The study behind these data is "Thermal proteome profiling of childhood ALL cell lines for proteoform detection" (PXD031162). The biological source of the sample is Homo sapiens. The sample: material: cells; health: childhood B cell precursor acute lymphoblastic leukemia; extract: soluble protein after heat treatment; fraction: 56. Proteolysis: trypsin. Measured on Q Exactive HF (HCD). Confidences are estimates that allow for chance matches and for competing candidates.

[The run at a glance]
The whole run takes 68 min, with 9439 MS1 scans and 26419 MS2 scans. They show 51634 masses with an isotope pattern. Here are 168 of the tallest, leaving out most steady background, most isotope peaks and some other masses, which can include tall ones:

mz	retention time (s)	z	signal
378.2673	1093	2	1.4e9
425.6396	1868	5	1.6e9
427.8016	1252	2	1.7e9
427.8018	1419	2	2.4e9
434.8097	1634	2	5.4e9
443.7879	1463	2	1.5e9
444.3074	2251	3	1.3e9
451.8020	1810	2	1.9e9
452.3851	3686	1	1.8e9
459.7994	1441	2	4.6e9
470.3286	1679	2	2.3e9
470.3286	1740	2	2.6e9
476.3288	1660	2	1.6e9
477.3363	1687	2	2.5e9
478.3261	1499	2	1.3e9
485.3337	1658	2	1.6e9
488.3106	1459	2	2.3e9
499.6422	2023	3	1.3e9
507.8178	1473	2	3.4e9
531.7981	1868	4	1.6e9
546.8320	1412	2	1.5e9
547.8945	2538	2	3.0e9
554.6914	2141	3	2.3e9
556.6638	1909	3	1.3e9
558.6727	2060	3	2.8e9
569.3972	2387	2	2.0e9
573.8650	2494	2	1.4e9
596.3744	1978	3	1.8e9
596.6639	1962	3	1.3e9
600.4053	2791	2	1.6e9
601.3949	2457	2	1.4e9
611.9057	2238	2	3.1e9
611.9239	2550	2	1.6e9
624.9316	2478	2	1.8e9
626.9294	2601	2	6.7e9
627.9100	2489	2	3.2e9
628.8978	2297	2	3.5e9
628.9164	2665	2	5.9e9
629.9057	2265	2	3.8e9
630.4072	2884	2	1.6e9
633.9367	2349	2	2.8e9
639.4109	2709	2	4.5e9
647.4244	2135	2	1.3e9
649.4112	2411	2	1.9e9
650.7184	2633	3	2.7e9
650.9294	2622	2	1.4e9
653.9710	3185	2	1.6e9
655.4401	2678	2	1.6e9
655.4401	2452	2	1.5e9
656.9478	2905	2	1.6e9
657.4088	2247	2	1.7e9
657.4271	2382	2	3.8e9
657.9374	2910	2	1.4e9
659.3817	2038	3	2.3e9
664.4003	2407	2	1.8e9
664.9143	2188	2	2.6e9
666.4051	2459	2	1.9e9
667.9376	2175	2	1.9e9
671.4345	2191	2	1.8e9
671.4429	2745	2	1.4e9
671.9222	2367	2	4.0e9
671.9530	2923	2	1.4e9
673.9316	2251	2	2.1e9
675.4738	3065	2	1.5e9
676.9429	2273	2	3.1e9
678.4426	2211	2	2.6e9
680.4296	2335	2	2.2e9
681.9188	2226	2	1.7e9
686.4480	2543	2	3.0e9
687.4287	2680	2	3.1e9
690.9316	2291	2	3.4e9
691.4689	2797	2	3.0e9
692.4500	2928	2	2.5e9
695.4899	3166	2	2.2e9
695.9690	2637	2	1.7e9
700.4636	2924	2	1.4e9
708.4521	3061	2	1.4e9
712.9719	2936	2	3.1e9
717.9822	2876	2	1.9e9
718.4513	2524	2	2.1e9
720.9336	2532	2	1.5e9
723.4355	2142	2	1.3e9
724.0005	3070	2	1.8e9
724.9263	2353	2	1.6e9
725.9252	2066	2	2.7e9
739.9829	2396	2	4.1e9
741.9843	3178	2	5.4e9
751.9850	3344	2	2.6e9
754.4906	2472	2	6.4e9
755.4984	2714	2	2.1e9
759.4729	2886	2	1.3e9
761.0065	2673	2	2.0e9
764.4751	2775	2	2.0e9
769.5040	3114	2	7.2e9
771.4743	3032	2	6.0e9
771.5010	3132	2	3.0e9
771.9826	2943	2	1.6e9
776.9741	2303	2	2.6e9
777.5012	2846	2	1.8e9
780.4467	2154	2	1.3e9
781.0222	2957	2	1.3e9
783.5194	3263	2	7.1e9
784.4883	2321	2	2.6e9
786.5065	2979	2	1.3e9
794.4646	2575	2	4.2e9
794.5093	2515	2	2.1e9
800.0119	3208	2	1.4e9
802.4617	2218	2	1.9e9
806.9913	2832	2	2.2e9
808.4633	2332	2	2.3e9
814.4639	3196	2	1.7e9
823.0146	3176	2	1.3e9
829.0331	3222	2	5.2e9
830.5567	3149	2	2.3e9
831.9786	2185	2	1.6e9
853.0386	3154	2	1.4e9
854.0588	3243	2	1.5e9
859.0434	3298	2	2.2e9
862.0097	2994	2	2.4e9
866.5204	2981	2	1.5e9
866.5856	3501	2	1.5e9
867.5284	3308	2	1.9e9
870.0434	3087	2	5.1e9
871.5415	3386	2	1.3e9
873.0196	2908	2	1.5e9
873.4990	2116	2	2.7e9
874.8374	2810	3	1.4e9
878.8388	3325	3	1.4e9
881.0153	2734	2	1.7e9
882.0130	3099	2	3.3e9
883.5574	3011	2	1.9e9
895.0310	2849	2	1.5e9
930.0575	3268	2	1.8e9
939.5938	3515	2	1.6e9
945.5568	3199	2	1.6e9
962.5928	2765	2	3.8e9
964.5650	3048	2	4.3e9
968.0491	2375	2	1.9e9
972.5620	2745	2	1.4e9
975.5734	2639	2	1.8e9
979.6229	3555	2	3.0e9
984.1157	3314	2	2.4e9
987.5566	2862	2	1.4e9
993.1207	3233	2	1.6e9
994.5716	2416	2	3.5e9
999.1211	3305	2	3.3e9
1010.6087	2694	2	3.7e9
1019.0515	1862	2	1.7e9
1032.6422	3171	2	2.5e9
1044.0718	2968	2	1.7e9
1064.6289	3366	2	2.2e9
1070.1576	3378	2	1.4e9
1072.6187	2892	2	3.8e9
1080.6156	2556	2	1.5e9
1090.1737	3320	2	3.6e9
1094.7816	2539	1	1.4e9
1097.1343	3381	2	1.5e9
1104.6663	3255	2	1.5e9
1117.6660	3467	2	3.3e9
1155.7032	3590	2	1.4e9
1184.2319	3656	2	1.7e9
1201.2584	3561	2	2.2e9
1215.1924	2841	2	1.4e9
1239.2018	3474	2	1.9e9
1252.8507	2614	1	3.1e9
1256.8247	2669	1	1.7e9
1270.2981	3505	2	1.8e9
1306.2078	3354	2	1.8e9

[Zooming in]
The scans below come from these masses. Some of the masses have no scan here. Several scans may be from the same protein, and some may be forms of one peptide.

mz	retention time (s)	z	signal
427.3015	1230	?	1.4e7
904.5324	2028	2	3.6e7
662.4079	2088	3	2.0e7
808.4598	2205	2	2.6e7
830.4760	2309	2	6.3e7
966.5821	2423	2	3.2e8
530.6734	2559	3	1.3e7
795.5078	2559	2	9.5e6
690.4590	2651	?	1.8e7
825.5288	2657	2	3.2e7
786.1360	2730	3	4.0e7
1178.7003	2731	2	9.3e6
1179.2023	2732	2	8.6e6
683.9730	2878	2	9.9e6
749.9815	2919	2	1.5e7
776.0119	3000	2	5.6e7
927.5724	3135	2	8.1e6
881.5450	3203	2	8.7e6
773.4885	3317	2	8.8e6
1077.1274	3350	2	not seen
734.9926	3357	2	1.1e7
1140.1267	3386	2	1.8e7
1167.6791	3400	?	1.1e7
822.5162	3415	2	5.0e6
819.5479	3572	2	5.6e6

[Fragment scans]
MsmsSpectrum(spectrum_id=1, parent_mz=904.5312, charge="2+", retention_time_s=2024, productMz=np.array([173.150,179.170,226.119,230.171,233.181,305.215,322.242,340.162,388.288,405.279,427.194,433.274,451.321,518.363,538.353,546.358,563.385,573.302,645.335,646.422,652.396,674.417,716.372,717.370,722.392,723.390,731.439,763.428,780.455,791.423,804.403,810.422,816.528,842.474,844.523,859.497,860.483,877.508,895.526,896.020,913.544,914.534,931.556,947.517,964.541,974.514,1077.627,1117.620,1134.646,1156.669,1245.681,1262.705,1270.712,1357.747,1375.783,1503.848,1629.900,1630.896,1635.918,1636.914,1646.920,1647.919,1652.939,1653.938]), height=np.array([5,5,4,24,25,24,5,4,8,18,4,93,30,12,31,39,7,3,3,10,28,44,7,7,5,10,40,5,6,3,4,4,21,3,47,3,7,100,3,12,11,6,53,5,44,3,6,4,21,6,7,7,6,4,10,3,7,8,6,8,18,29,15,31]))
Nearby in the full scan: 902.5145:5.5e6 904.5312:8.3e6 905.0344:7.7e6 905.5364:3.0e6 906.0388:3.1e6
Fragment annotation:
int(PQ): 226.12
whole tag: 305.22
int(PQN): 340.16
a1: 405.28
int(SPQN): 427.19
b1: 433.27
y1: 451.32
a2: 518.36
y2: 538.35
b2: 546.36
a3: 646.42
y3: 652.40
b3: 674.42
b4: 731.44
y4-NH3: 763.43
y4: 780.46
a5: 816.53
b5: 844.52
y5-H2O: 859.50
y5-NH3: 860.48
y5: 877.51
prec-H2O++: 895.53
prec-NH3++: 896.02
b6-H2O: 913.54
b6-NH3: 914.53
b6: 931.56
y6-NH3: 947.52
y6: 964.54
y7: 1077.63
y8-NH3: 1117.62
y8: 1134.65
b8: 1156.67
y9-NH3: 1245.68
y9: 1262.71
b9: 1270.71
b10: 1357.75
y10: 1375.78
Putative IDs:
1. (+304.21)-QLQGLSPQNSK(+304.21) - 99%
From: Ubiquitin-associated and SH3 domain-containing protein B (UBASH3B, Q8TF42)

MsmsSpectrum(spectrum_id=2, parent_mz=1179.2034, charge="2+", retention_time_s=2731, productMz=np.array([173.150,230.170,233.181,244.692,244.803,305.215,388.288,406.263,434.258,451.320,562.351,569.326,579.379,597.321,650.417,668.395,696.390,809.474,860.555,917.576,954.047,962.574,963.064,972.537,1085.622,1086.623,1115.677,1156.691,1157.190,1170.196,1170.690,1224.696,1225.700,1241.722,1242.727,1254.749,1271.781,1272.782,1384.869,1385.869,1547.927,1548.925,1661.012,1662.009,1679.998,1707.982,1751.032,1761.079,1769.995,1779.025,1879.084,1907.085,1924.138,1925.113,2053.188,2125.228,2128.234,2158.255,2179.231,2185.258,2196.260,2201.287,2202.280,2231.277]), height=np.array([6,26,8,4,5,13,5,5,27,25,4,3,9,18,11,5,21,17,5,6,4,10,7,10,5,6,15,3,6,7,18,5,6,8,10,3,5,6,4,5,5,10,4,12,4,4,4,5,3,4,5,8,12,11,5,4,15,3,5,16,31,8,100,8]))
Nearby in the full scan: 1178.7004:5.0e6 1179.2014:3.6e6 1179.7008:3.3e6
Fragment annotation:
whole tag: 305.22
a1: 406.26
b1: 434.26
y1: 451.32
y2-NH3: 562.35
a2: 569.33
y2: 579.38
b2: 597.32
y3: 650.42
a3: 668.40
b3: 696.39
b4: 809.47
y5: 860.56
y6: 917.58
b5: 972.54
b6: 1085.62
b6 isotope: 1086.62
y8: 1115.68
prec-NH3++: 1170.20
prec-NH3++ isotope: 1170.69
b7-NH3: 1224.70
b7-NH3 isotope: 1225.70
b7: 1241.72
b7 isotope: 1242.73
y9-NH3: 1254.75
y9: 1271.78
y9 isotope: 1272.78
y10: 1384.87
y10 isotope: 1385.87
y11: 1547.93
y11 isotope: 1548.93
y12: 1661.01
y12 isotope: 1662.01
Putative IDs:
1. (+304.21)-EYVLYLRPTGPLAQK(+304.21) as its M+1 isotope - 99%
From: Ubiquitin-associated and SH3 domain-containing protein B (UBASH3B, Q8TF42)

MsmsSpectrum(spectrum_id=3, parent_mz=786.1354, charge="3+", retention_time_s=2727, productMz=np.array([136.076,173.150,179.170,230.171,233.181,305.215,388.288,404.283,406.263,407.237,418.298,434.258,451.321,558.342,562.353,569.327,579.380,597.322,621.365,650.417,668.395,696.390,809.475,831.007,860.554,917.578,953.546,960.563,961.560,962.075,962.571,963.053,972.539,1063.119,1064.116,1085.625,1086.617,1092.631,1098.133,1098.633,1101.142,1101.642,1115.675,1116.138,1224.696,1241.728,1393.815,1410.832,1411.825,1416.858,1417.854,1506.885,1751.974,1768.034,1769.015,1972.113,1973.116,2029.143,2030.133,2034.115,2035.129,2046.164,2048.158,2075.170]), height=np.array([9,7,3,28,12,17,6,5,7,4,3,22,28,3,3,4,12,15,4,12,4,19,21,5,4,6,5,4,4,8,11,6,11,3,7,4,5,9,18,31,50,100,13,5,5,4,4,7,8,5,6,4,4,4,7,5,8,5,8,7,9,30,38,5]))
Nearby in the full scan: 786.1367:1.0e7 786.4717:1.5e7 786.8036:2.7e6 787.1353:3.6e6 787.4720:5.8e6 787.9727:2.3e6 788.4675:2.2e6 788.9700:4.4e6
Fragment annotation:
imm Y: 136.08
whole tag: 305.22
a1: 406.26
b1: 434.26
y1: 451.32
y8++: 558.34
y2-NH3: 562.35
a2: 569.33
y2: 579.38
b2: 597.32
b7++: 621.37
y3: 650.42
a3: 668.40
b3: 696.39
b4: 809.48
y12++: 831.01
y5: 860.55
y6: 917.58
b14++: 953.55
y14++: 962.08
y14++ isotope: 962.57
b5: 972.54
b6: 1085.63
y8: 1115.68
b7-NH3: 1224.70
b7: 1241.73
Putative IDs:
1. (+304.21)-EYVLYLRPTGPLAQK(+304.21) - 99%
From: Ubiquitin-associated and SH3 domain-containing protein B (UBASH3B, Q8TF42)

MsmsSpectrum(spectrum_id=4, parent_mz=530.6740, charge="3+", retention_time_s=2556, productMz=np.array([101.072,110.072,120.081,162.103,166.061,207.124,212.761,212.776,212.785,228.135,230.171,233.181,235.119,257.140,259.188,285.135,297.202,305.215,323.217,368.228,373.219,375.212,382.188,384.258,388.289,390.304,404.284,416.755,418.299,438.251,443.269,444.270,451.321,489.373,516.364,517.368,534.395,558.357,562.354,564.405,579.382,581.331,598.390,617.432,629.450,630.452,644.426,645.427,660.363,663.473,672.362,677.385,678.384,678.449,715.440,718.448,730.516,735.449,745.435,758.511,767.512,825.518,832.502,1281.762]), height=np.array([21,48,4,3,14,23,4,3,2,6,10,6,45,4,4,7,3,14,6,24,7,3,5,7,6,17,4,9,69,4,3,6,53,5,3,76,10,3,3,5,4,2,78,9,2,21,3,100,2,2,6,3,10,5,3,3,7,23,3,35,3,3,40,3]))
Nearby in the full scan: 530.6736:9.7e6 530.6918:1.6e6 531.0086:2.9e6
Fragment annotation:
imm Q: 101.07
imm H: 110.07
imm F: 120.08
int(PH-CO): 207.12
int(VQ): 228.14
int(PH): 235.12
int(HF-CO): 257.14
int(HF): 285.14
whole tag: 305.22
y3++: 368.23
int(PHF): 382.19
a1: 390.30
y4++: 416.76
b1: 418.30
y1: 451.32
a2: 489.37
b2: 517.37
y2: 598.39
a3: 617.43
b3: 645.43
a4: 730.52
y3: 735.45
b4: 758.51
y4: 832.50
Putative IDs:
1. (+304.21)-LVQIPHFK(+304.21) - 99%
From: Zinc finger protein ZPR1 (ZPR1, O75312)

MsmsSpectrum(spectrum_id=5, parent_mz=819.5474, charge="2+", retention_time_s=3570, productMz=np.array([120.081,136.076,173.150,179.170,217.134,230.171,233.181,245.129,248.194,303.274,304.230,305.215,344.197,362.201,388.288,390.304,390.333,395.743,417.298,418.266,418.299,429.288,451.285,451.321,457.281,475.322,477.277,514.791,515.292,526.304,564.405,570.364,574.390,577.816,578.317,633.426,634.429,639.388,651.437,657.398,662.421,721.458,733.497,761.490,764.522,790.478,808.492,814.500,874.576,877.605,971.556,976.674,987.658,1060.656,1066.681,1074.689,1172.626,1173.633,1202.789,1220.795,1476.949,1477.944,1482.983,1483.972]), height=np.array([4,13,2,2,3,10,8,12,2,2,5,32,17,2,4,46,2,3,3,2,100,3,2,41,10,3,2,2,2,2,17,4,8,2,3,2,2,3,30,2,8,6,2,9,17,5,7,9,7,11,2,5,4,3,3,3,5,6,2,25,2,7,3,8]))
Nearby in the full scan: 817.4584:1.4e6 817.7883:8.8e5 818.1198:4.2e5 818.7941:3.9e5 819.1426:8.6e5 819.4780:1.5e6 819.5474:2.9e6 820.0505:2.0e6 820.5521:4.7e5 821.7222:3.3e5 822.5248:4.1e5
Fragment annotation:
imm F: 120.08
int(PF-CO): 217.13
int(PF): 245.13
whole tag: 305.22
int(PFV): 344.20
a1: 390.30
b1: 418.30
y1: 451.32
int(PFVI): 457.28
y2: 564.41
int(PFVIL): 570.36
y3-H2O: 633.43
a3: 634.43
y3: 651.44
int(PFVILS): 657.40
b3: 662.42
a4: 733.50
b4: 761.49
y4: 764.52
b5: 874.58
y5: 877.61
y6: 976.67
b6: 987.66
b7: 1074.69
y8-H2O: 1202.79
y8: 1220.80
Putative IDs:
1. (+304.21)-IPFVILSLK(+304.21) - 99%
From: Meiosis regulator and mRNA stability factor 1 (MARF1, Q9Y4F3)
Likely interfering peptide: (+304.21)-IGVFSYGSGLAATLYSLK(+304.21), 3+, precursor 819.14. Ions: b2 475.32, b3 574.39, b4 721.46, b5 808.49, y4 814.50, b6 971.56, b9 1172.63

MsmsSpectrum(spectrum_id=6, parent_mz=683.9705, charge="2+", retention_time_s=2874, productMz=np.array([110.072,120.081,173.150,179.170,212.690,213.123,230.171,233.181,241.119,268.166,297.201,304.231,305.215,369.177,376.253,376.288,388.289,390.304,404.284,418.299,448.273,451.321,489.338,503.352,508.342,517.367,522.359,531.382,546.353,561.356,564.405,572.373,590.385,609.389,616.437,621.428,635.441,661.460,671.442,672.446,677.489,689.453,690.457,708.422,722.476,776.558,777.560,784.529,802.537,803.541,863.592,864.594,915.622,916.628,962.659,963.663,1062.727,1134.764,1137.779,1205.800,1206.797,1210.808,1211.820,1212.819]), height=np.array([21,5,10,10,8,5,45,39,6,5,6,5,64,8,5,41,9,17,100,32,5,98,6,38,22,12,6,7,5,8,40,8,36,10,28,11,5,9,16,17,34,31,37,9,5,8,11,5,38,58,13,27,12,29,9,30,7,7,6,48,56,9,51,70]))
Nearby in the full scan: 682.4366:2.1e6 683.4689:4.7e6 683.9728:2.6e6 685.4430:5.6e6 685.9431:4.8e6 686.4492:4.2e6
Fragment annotation:
whole tag: 305.22
a1: 376.29
b1: 404.28
y1: 451.32
b2: 503.35
y2: 564.41
b3-H2O: 572.37
b3: 590.39
a4: 661.46
b4-H2O: 671.44
b4-H2O isotope: 672.45
y3: 677.49
b4: 689.45
b4 isotope: 690.46
y4: 776.56
y4 isotope: 777.56
b5-H2O: 784.53
b5: 802.54
b5 isotope: 803.54
y5: 863.59
y5 isotope: 864.59
b6: 915.62
b6 isotope: 916.63
y6: 962.66
y6 isotope: 963.66
Putative IDs:
1. (+304.21)-VVSVLIK(+304.21) as its M+1 isotope - 99%
From: Protein MON2 homolog (MON2, Q7Z3U7)

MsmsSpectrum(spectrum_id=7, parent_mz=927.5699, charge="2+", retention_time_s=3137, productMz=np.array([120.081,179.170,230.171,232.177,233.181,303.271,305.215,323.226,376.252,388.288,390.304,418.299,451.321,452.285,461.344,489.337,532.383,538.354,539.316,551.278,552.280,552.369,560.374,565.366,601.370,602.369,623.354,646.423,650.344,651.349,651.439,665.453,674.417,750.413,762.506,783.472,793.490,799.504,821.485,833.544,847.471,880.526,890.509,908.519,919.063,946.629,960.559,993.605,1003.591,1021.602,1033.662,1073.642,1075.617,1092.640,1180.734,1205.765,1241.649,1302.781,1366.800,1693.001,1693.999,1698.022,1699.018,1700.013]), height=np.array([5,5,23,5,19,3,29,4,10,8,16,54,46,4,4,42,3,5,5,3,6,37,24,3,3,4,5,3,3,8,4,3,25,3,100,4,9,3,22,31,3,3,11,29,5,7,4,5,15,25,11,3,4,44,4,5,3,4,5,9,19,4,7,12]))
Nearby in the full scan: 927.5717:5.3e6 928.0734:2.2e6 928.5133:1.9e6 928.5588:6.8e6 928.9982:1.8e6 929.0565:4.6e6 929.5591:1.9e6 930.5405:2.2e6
Fragment annotation:
imm F: 120.08
whole tag: 305.22
a1: 390.30
b1: 418.30
y1: 451.32
a2: 461.34
b2: 489.34
a3: 532.38
y2: 552.37
b3: 560.37
a4: 646.42
y3: 665.45
b4: 674.42
y4: 762.51
a5: 793.49
b5: 821.49
y5: 833.54
a6: 880.53
b6-H2O: 890.51
b6: 908.52
prec-NH3++: 919.06
y6: 946.63
a7: 993.61
b7-H2O: 1003.59
b7: 1021.60
y7: 1033.66
b8-NH3: 1075.62
b8: 1092.64
y8: 1180.73
b10: 1302.78
Putative IDs:
1. (+304.21)-LAANFSLAPITK(+304.21) - 99%
From: Meiosis regulator and mRNA stability factor 1 (MARF1, Q9Y4F3)

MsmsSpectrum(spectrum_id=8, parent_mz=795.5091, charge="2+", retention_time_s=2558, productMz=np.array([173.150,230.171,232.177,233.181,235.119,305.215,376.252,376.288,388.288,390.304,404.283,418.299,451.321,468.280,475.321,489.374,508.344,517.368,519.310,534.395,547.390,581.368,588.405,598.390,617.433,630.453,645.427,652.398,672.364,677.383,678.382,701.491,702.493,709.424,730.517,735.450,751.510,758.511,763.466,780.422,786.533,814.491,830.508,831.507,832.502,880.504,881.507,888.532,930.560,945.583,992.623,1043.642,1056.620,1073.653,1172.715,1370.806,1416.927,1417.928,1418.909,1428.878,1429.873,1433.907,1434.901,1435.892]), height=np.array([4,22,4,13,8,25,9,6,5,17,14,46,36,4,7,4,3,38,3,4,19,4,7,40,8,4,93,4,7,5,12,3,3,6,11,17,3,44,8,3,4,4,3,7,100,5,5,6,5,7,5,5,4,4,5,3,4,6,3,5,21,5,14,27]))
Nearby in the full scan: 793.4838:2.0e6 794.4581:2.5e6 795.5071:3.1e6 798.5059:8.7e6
The same neutral mass as scan 4, in a different charge state and at about the same time. Shared peaks include that scan's b1, b2, b3, b4, y1, y2, y3 and y4.
Fragment annotation:
int(PH): 235.12
whole tag: 305.22
a1: 390.30
b1: 418.30
y1: 451.32
a2: 489.37
b2: 517.37
y2-NH3: 581.37
y2: 598.39
a3: 617.43
b3: 645.43
a4: 730.52
y3: 735.45
b4: 758.51
y4-H2O: 814.49
y4: 832.50
y5: 945.58
b6: 992.62
y6-NH3: 1056.62
y6: 1073.65
y7: 1172.72
Putative IDs:
1. (+304.21)-LVQIPHFK(+304.21) - 99%
From: Zinc finger protein ZPR1 (ZPR1, O75312)

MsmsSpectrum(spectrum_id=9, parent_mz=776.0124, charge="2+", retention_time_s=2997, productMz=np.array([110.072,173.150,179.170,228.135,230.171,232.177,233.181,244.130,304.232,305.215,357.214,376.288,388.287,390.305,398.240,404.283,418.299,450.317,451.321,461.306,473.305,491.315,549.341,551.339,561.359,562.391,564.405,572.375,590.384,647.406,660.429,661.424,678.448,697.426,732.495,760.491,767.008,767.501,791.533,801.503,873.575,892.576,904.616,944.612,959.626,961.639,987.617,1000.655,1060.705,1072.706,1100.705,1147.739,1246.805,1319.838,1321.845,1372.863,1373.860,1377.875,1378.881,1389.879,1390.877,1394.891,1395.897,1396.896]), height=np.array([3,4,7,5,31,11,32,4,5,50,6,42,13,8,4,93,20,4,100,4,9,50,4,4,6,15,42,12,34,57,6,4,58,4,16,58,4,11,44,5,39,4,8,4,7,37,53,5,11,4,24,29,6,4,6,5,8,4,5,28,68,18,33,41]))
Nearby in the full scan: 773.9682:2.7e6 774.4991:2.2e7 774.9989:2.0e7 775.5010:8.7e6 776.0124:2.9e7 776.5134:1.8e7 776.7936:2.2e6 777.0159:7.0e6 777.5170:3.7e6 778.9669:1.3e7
Fragment annotation:
int(LN): 228.14
int(SVG): 244.13
whole tag: 305.22
int(SVGI): 357.21
a1: 376.29
int(GILN): 398.24
b1: 404.28
y1: 451.32
b2-H2O: 473.31
b2: 491.32
a3: 562.39
y2: 564.41
b3-H2O: 572.38
b3: 590.38
b4: 647.41
y3-NH3: 661.42
y3: 678.45
a5: 732.50
b5: 760.49
prec-H2O++: 767.01
prec-NH3++: 767.50
y4: 791.53
b6: 873.58
y5: 904.62
y6-NH3: 944.61
a7: 959.63
y6: 961.64
b7: 987.62
y7: 1060.71
a8: 1072.71
b8: 1100.71
y8: 1147.74
Putative IDs:
1. (+304.21)-VSVGILNIK(+304.21) - 99%
From: Centrosomal protein of 76 kDa (CEP76, Q8TAP6)

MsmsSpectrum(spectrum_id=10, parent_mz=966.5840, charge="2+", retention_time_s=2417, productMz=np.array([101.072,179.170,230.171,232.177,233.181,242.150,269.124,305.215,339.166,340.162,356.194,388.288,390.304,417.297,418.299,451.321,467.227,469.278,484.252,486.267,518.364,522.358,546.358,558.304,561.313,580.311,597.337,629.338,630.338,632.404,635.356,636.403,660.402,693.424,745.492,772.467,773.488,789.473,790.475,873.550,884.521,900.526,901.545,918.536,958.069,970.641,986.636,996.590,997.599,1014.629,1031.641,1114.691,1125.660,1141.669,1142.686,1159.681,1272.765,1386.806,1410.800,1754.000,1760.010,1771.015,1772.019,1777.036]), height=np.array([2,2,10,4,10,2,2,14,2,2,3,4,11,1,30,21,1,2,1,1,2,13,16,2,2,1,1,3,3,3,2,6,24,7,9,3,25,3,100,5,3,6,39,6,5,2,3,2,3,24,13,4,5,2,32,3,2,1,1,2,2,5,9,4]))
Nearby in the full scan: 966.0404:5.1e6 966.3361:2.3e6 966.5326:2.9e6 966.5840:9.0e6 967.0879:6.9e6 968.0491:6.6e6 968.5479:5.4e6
Fragment annotation:
imm Q: 101.07
int(LQ): 242.15
int(PGN): 269.12
whole tag: 305.22
int(PGNA): 340.16
int(QNL): 356.19
a1: 390.30
b1: 418.30
y1: 451.32
int(NLQL): 469.28
int(QNLQ): 484.25
a2: 518.36
y2: 522.36
b2: 546.36
a3: 632.40
y3: 636.40
b3: 660.40
y4: 693.42
a4: 745.49
b4: 773.49
y5: 790.48
a5: 873.55
b5-NH3: 884.52
b5: 901.55
y6: 918.54
prec-NH3++: 958.07
a6: 986.64
b6-NH3: 997.60
b6: 1014.63
a7: 1114.69
b7-NH3: 1125.66
b7: 1142.69
y8: 1159.68
y9: 1272.77
y10: 1386.81
b10: 1410.80
Putative IDs:
1. (+304.21)-LQNLQLQPGNAK(+304.21) - 99%
From: Sterol carrier protein 2 (SCP2, P22307)

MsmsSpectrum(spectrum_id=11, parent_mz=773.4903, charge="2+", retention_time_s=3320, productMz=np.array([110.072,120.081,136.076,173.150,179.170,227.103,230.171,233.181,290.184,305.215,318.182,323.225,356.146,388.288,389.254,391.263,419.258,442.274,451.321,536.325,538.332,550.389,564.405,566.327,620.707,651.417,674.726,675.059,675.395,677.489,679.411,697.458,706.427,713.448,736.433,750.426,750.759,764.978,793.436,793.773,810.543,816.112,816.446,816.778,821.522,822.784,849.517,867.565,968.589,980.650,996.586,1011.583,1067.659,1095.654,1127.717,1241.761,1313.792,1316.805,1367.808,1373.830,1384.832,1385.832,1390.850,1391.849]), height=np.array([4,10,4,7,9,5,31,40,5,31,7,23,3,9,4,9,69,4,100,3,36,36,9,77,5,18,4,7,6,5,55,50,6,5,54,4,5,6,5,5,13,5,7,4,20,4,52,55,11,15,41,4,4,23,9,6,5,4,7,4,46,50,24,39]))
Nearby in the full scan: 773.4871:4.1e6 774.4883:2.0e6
Fragment annotation:
imm F: 120.08
whole tag: 305.22
int(FIG): 318.18
a1: 391.26
b1: 419.26
y1: 451.32
a2: 538.33
y2: 550.39
b2: 566.33
a3: 651.42
b3: 679.41
y3: 697.46
b4: 736.43
prec-NH3++: 764.98
y4: 810.54
a5: 821.52
b5: 849.52
y5: 867.57
a6: 968.59
y6: 980.65
b6: 996.59
a7: 1067.66
b7: 1095.65
y7: 1127.72
Putative IDs:
1. (+304.21)-NFIGLFVK(+304.21) - 99%
From: Ubiquitin-associated and SH3 domain-containing protein B (UBASH3B, Q8TF42)

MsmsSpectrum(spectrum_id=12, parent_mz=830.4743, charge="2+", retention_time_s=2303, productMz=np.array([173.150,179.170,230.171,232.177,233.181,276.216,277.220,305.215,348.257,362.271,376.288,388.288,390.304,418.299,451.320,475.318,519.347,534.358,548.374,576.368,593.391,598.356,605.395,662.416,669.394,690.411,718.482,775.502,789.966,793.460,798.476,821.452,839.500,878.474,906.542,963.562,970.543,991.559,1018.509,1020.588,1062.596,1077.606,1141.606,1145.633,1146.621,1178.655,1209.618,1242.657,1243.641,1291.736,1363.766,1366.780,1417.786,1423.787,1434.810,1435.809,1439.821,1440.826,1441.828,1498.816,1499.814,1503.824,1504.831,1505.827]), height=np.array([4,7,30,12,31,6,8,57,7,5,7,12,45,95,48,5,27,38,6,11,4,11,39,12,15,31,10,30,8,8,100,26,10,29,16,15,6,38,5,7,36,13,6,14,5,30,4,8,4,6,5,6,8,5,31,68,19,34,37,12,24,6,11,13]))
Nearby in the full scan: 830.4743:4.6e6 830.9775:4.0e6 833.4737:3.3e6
Fragment annotation:
whole tag: 305.22
a1: 390.30
b1: 418.30
y1: 451.32
b2: 519.35
y2-CH4SO: 534.36
a3: 548.37
b3: 576.37
y2: 598.36
y3-CH4SO: 605.40
a4: 662.42
y3: 669.39
b4: 690.41
y4-CH4SO: 718.48
y5-CH4SO: 775.50
a5: 793.46
prec-CH4SO++: 798.48
b5: 821.45
y5: 839.50
b6: 878.47
y6-CH4SO: 906.54
a7: 963.56
y6: 970.54
b7: 991.56
y7-CH4SO: 1020.59
b8: 1062.60
y8-CH4SO: 1077.61
y8: 1141.61
b9-CH4SO: 1145.63
y9-CH4SO: 1178.66
y9: 1242.66
Putative IDs:
1. (+304.21)-ITGNMGLAM(+15.99)K(+304.21) - 99%
From: Sterol carrier protein 2 (SCP2, P22307)

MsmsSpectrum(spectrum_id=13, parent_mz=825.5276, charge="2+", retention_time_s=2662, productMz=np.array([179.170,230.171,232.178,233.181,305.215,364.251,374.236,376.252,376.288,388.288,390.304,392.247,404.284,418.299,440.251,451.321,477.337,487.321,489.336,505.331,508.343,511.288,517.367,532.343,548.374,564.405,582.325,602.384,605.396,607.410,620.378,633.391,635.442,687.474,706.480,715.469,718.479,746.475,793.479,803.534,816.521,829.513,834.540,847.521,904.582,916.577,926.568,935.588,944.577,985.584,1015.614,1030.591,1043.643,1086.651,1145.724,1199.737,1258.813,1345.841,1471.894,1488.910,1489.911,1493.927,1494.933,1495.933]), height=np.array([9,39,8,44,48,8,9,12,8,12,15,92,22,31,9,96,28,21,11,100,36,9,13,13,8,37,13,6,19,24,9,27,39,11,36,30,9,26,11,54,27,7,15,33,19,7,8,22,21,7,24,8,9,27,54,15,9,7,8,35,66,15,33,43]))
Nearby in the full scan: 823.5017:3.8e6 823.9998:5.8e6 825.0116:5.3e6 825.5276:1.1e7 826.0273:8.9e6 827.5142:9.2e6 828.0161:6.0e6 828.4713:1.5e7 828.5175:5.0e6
Fragment annotation:
whole tag: 305.22
a1: 390.30
b1: 418.30
y1: 451.32
y2: 508.34
b2: 532.34
a3: 605.40
y3: 607.41
b3: 633.39
y4: 706.48
a4: 718.48
b4: 746.48
y5: 803.53
prec-H2O++: 816.52
b5-H2O: 829.51
b5: 847.52
y6: 904.58
a6: 916.58
b6-H2O: 926.57
b6: 944.58
b7: 1043.64
b9: 1199.74
Putative IDs:
1. (+304.21)-LNTITPVVGK(+304.21) - 99%
From: Chromodomain-helicase-DNA-binding protein 8 (CHD8, Q9HCK8)

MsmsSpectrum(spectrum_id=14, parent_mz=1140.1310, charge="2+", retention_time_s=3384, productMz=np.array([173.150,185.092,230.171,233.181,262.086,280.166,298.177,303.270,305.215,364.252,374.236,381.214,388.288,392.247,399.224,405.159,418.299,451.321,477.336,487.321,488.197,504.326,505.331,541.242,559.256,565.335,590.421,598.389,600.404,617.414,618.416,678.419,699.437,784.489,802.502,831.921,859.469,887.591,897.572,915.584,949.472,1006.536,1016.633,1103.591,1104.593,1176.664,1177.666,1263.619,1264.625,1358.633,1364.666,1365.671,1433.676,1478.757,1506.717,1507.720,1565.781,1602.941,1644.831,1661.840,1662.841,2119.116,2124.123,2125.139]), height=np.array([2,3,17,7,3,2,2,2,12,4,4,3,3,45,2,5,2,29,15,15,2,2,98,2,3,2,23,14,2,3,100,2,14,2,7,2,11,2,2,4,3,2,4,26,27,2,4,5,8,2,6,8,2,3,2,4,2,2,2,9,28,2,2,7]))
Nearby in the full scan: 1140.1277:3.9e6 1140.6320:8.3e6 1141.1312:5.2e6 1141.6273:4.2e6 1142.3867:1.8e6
Fragment annotation:
int(PS): 185.09
int(TC(+57.02)): 262.09
int(IPS-H2O): 280.17
int(IPS): 298.18
whole tag: 305.22
a1: 364.25
b1: 392.25
int(PSIT): 399.22
int(C(+57.02)PF): 405.16
y1: 451.32
a2: 477.34
b2-H2O: 487.32
b2: 505.33
int(PSITC(+57.02)): 559.26
a3: 590.42
y2: 598.39
b3-H2O: 600.40
b3: 618.42
y3: 699.44
b5-H2O: 784.49
b5: 802.50
y4: 859.47
a6: 887.59
b6-H2O: 897.57
b6: 915.58
y5: 1006.54
b7: 1016.63
y6: 1103.59
y6 isotope: 1104.59
b8: 1176.66
y7: 1263.62
y8: 1364.67
y8 isotope: 1365.67
y11: 1661.84
Putative IDs:
1. (+304.21)-SLIPSITC(+57.02)PFC(+57.02)TFK(+304.21) - 99%
From: Zinc finger protein 217 (ZNF217, O75362)

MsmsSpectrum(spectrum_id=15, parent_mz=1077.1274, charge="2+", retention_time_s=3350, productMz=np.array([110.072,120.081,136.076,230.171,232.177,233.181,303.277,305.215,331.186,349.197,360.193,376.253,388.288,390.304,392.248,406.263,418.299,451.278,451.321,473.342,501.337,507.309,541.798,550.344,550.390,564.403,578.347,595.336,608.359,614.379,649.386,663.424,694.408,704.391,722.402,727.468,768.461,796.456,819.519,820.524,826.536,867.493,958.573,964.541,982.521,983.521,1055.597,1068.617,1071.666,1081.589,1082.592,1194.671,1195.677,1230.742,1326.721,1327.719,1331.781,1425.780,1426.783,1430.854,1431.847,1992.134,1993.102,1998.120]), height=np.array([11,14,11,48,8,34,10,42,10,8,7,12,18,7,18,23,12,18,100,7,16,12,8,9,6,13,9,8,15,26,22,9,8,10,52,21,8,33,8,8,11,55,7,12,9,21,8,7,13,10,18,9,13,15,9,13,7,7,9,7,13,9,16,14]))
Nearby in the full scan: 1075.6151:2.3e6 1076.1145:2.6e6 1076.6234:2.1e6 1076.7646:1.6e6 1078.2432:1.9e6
Fragment annotation:
imm Y: 136.08
whole tag: 305.22
int(PYV): 360.19
b1: 406.26
y1: 451.32
b2: 507.31
b3: 608.36
y2: 614.38
a4: 694.41
b4-H2O: 704.39
b4: 722.40
y3: 727.47
y4: 826.54
b6: 982.52
b6 isotope: 983.52
b7: 1081.59
b7 isotope: 1082.59
b8: 1194.67
b8 isotope: 1195.68
Putative IDs:
1. (+304.21)-TTTNPYVLMVLYK(+304.21) as its M+2 isotope - 99%
From: Lymphocyte cytosolic protein 2 (LCP2, Q13094)

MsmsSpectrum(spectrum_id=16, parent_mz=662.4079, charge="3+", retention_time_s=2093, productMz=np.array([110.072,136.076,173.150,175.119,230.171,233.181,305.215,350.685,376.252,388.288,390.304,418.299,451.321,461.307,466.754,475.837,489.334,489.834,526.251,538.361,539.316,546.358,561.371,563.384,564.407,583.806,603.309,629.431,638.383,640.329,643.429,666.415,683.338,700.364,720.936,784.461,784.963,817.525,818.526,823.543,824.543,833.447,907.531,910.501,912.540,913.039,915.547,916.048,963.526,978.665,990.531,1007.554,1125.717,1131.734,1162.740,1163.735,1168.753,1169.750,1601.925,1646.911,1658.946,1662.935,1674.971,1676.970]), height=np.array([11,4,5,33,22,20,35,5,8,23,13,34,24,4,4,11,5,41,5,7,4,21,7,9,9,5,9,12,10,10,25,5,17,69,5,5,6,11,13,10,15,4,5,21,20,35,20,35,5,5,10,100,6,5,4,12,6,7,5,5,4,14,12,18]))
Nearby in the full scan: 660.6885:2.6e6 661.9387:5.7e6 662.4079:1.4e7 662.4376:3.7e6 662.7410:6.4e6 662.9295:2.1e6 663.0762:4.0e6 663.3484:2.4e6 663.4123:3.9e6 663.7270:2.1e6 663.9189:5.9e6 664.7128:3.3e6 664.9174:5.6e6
Fragment annotation:
y1: 175.12
whole tag: 305.22
y6++: 350.69
a1: 390.30
b1: 418.30
b3++: 489.83
int(PPTTE): 526.25
b4++: 538.36
b2: 546.36
int(QK(+304.21)): 561.37
y5: 603.31
b6++: 643.43
y6-NH3: 683.34
y6: 700.36
y11++: 784.46
y11++ isotope: 784.96
y8: 910.50
b3: 978.67
y9-NH3: 990.53
y9: 1007.55
Putative IDs:
1. (+304.21)-IQK(+304.21)PPLPPTTER - 99%
From: Lymphocyte cytosolic protein 2 (LCP2, Q13094)

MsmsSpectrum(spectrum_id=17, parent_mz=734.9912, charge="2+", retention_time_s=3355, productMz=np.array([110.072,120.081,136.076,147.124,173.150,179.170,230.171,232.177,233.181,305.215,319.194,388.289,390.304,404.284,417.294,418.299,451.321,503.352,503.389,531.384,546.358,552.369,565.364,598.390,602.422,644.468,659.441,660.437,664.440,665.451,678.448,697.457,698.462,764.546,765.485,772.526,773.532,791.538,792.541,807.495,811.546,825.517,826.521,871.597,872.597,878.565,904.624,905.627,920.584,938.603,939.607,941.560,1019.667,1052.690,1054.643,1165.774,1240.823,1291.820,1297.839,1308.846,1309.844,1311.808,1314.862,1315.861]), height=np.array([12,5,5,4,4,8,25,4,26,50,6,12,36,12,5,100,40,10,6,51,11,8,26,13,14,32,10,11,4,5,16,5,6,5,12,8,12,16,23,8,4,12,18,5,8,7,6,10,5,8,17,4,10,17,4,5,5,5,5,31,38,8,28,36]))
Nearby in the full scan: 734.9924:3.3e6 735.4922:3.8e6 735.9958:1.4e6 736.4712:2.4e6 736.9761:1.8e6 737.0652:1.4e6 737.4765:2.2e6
Fragment annotation:
imm F: 120.08
whole tag: 305.22
a1: 390.30
b1: 418.30
y1: 451.32
a2: 503.39
b2: 531.38
y2: 565.36
b3: 644.47
y3-H2O: 660.44
y3: 678.45
b4-H2O: 773.53
b4: 791.54
y4: 825.52
b5: 904.62
y5: 938.60
Putative IDs:
1. (+304.21)-LILFLNK(+304.21) - 50%
2. (+304.21)-IILFLNK(+304.21) - 50%
From: Guanine nucleotide-binding protein G(i) subunit alpha-2 (GNAI2, P04899) (or a close relative)

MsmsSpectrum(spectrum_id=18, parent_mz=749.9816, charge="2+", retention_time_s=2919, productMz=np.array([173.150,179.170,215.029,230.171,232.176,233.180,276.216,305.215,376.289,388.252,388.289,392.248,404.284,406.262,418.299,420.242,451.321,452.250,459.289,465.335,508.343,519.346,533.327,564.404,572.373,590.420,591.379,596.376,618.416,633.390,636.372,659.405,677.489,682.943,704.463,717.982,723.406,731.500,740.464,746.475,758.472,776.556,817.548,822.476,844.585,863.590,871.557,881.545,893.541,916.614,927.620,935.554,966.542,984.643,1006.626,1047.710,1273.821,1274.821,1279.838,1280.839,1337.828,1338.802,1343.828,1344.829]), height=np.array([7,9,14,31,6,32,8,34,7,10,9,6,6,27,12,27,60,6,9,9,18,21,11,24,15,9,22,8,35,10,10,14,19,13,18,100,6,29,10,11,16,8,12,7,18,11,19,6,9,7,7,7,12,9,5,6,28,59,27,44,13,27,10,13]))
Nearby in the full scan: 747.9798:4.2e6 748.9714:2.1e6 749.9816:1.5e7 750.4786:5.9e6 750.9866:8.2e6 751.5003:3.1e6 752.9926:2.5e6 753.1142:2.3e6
Fragment annotation:
whole tag: 305.22
y1: 451.32
b1: 452.25
b2-CH4SO: 459.29
y2: 564.40
b3-CH4SO: 572.37
b3: 636.37
b4-CH4SO: 659.41
y3: 677.49
prec-CH4SO++: 717.98
b4: 723.41
b5-CH4SO: 758.47
y4: 776.56
b5: 822.48
y5: 863.59
b6-CH4SO: 871.56
b6: 935.55
b7-CH4SO: 984.64
y7: 1047.71
Putative IDs:
1. (+304.21)-M(+15.99)ALSVLLK(+304.21) - 90%
From: Protein MON2 homolog (MON2, Q7Z3U7)
Likely interfering peptide: (+304.21)-TLVLLM(+15.99)GK(+304.21), 2+, precursor 749.98. Ions: y2 508.34, b2 519.35, b3 618.42, b4 731.50, b5 844.59, y5 881.55

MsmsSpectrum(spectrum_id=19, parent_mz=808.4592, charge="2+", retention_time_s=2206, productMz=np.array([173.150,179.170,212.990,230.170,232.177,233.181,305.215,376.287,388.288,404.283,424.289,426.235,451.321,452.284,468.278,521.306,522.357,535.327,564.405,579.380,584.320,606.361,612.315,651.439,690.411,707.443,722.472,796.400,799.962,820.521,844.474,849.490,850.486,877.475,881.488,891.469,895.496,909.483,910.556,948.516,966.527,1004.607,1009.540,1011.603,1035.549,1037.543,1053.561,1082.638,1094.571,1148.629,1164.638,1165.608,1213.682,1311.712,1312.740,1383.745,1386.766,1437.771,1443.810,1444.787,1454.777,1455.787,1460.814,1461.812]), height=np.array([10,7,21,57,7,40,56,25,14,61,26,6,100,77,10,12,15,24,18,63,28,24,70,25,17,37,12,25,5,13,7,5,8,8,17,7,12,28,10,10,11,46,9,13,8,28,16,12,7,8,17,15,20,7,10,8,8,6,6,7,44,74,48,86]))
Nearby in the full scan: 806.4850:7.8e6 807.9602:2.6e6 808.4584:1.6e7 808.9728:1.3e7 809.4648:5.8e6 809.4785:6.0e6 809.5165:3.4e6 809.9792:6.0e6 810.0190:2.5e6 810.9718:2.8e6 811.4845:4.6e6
Fragment annotation:
whole tag: 305.22
a1: 424.29
int(PSIQ): 426.24
y1: 451.32
b1: 452.28
y2: 522.36
y3: 579.38
a2: 584.32
b2: 612.32
y4-NH3: 690.41
y4: 707.44
b4: 796.40
y5: 820.52
a5: 881.49
b5-H2O: 891.47
b5: 909.48
y7: 1004.61
b6: 1037.54
b7: 1094.57
y8: 1164.64
b8: 1165.61
Putative IDs:
1. (+304.21)-FC(+57.02)PSIQGAK(+304.21) - 99%
From: F-box only protein 30 (FBXO30, Q8TB52)

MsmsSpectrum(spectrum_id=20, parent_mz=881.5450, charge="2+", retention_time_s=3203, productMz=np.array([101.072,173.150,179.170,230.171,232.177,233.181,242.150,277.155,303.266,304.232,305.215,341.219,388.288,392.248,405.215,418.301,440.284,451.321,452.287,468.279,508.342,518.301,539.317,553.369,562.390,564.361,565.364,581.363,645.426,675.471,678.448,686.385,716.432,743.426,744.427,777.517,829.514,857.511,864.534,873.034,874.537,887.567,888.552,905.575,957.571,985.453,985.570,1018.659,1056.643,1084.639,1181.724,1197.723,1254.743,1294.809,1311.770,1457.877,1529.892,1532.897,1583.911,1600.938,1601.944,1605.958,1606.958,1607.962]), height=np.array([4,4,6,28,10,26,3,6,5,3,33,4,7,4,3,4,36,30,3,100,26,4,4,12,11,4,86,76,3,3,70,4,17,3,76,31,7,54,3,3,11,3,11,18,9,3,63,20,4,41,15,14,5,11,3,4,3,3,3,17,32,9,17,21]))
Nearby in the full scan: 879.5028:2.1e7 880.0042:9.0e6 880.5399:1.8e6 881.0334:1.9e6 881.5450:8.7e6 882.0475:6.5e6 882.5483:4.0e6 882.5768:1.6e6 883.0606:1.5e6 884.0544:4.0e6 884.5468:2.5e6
Fragment annotation:
imm Q: 101.07
int(LQ): 242.15
int(LY): 277.16
whole tag: 305.22
int(LQV): 341.22
int(YLQ): 405.22
a1: 440.28
y1: 451.32
b1: 468.28
y2: 508.34
int(LYLQ): 518.30
a2: 553.37
y3: 565.36
b2: 581.36
y4: 678.45
a3: 716.43
b3: 744.43
y5: 777.52
a4: 829.51
b4: 857.51
prec-NH3++: 873.03
y6-NH3: 888.55
y6: 905.58
a5: 957.57
b5: 985.57
y7: 1018.66
a6: 1056.64
b6: 1084.64
y8: 1181.72
b7: 1197.72
b8: 1254.74
y9: 1294.81
b9: 1311.77
Putative IDs:
1. (+304.21)-YLYLQVLGGK(+304.21) - 99%
From: Centrosomal protein of 76 kDa (CEP76, Q8TAP6)

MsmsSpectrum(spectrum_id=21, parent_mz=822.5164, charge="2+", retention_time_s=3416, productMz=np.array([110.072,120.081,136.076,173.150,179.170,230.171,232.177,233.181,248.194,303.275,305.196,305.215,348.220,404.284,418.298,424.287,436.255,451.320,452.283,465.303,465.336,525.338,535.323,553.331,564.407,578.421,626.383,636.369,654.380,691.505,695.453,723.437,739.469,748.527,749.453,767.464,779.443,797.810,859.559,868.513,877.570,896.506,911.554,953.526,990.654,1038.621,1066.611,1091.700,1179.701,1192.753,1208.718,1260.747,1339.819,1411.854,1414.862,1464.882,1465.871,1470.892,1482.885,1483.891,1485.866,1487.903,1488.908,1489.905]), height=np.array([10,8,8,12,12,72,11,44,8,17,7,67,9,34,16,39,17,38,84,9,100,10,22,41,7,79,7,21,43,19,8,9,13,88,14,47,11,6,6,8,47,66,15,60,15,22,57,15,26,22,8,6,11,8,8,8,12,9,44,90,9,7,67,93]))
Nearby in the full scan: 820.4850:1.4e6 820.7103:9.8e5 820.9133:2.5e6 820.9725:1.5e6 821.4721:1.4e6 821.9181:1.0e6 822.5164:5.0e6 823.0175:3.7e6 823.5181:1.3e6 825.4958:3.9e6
Fragment annotation: nothing assigned
Putative IDs: unassigned

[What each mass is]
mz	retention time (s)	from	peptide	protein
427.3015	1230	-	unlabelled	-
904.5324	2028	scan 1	(+304.21)-QLQGLSPQNSK(+304.21)	UBASH3B
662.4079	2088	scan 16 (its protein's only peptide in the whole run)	(+304.21)-IQK(+304.21)PPLPPTTER	LCP2 (rests on one peptide)
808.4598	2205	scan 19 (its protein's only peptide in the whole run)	(+304.21)-FC(+57.02)PSIQGAK(+304.21)	FBXO30 (rests on one peptide)
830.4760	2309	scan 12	(+304.21)-ITGNMGLAM(+15.99)K(+304.21)	SCP2
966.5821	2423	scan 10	(+304.21)-LQNLQLQPGNAK(+304.21)	SCP2
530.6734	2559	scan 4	(+304.21)-LVQIPHFK(+304.21)	ZPR1
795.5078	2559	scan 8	(+304.21)-LVQIPHFK(+304.21)	ZPR1
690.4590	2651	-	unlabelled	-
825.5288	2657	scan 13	(+304.21)-LNTITPVVGK(+304.21)	CHD8
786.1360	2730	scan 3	(+304.21)-EYVLYLRPTGPLAQK(+304.21)	UBASH3B
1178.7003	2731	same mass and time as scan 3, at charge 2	(+304.21)-EYVLYLRPTGPLAQK(+304.21)	UBASH3B
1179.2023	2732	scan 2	(+304.21)-EYVLYLRPTGPLAQK(+304.21) as its M+1 isotope	UBASH3B
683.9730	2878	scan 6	(+304.21)-VVSVLIK(+304.21) as its M+1 isotope	MON2
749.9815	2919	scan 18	(+304.21)-M(+15.99)ALSVLLK(+304.21)	MON2
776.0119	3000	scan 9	(+304.21)-VSVGILNIK(+304.21)	CEP76
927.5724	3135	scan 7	(+304.21)-LAANFSLAPITK(+304.21)	MARF1
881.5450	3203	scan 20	(+304.21)-YLYLQVLGGK(+304.21)	CEP76
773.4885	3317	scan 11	(+304.21)-NFIGLFVK(+304.21)	UBASH3B
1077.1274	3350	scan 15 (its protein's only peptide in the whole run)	(+304.21)-TTTNPYVLMVLYK(+304.21) as its M+2 isotope	LCP2 (rests on one peptide)
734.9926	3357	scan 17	(+304.21)-LILFLNK(+304.21) (I or L uncertain)	GNAI2 (or a close relative)
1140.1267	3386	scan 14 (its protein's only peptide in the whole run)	(+304.21)-SLIPSITC(+57.02)PFC(+57.02)TFK(+304.21)	ZNF217 (rests on one peptide)
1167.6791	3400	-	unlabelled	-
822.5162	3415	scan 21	unlabelled	-
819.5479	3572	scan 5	(+304.21)-IPFVILSLK(+304.21)	MARF1

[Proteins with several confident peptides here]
- Scans 1, 2, 3 and 11: 3 peptides of Ubiquitin-associated and SH3 domain-containing protein B (UBASH3B, Q8TF42). These scans cover residues 89-103, 171-178 and 586-596 of its 649 residues.
- Scans 5 and 7: 2 peptides of Meiosis regulator and mRNA stability factor 1 (MARF1, Q9Y4F3). These scans cover residues 997-1005 and 1730-1741 of its 1742 residues.
- Scans 6 and 18: 2 peptides of Protein MON2 homolog (MON2, Q7Z3U7). These scans cover residues 316-322 and 1606-1613 of its 1717 residues.
- Scans 9 and 20: 2 peptides of Centrosomal protein of 76 kDa (CEP76, Q8TAP6). These scans cover residues 107-116 and 241-249 of its 659 residues.
- Scans 10 and 12: 2 peptides of Sterol carrier protein 2 (SCP2, P22307). These scans cover residues 525-546 of its 547 residues.
- Scans 15 and 16: 2 peptides of Lymphocyte cytosolic protein 2 (LCP2, Q13094). These scans cover residues 282-293 and 454-466 of its 533 residues.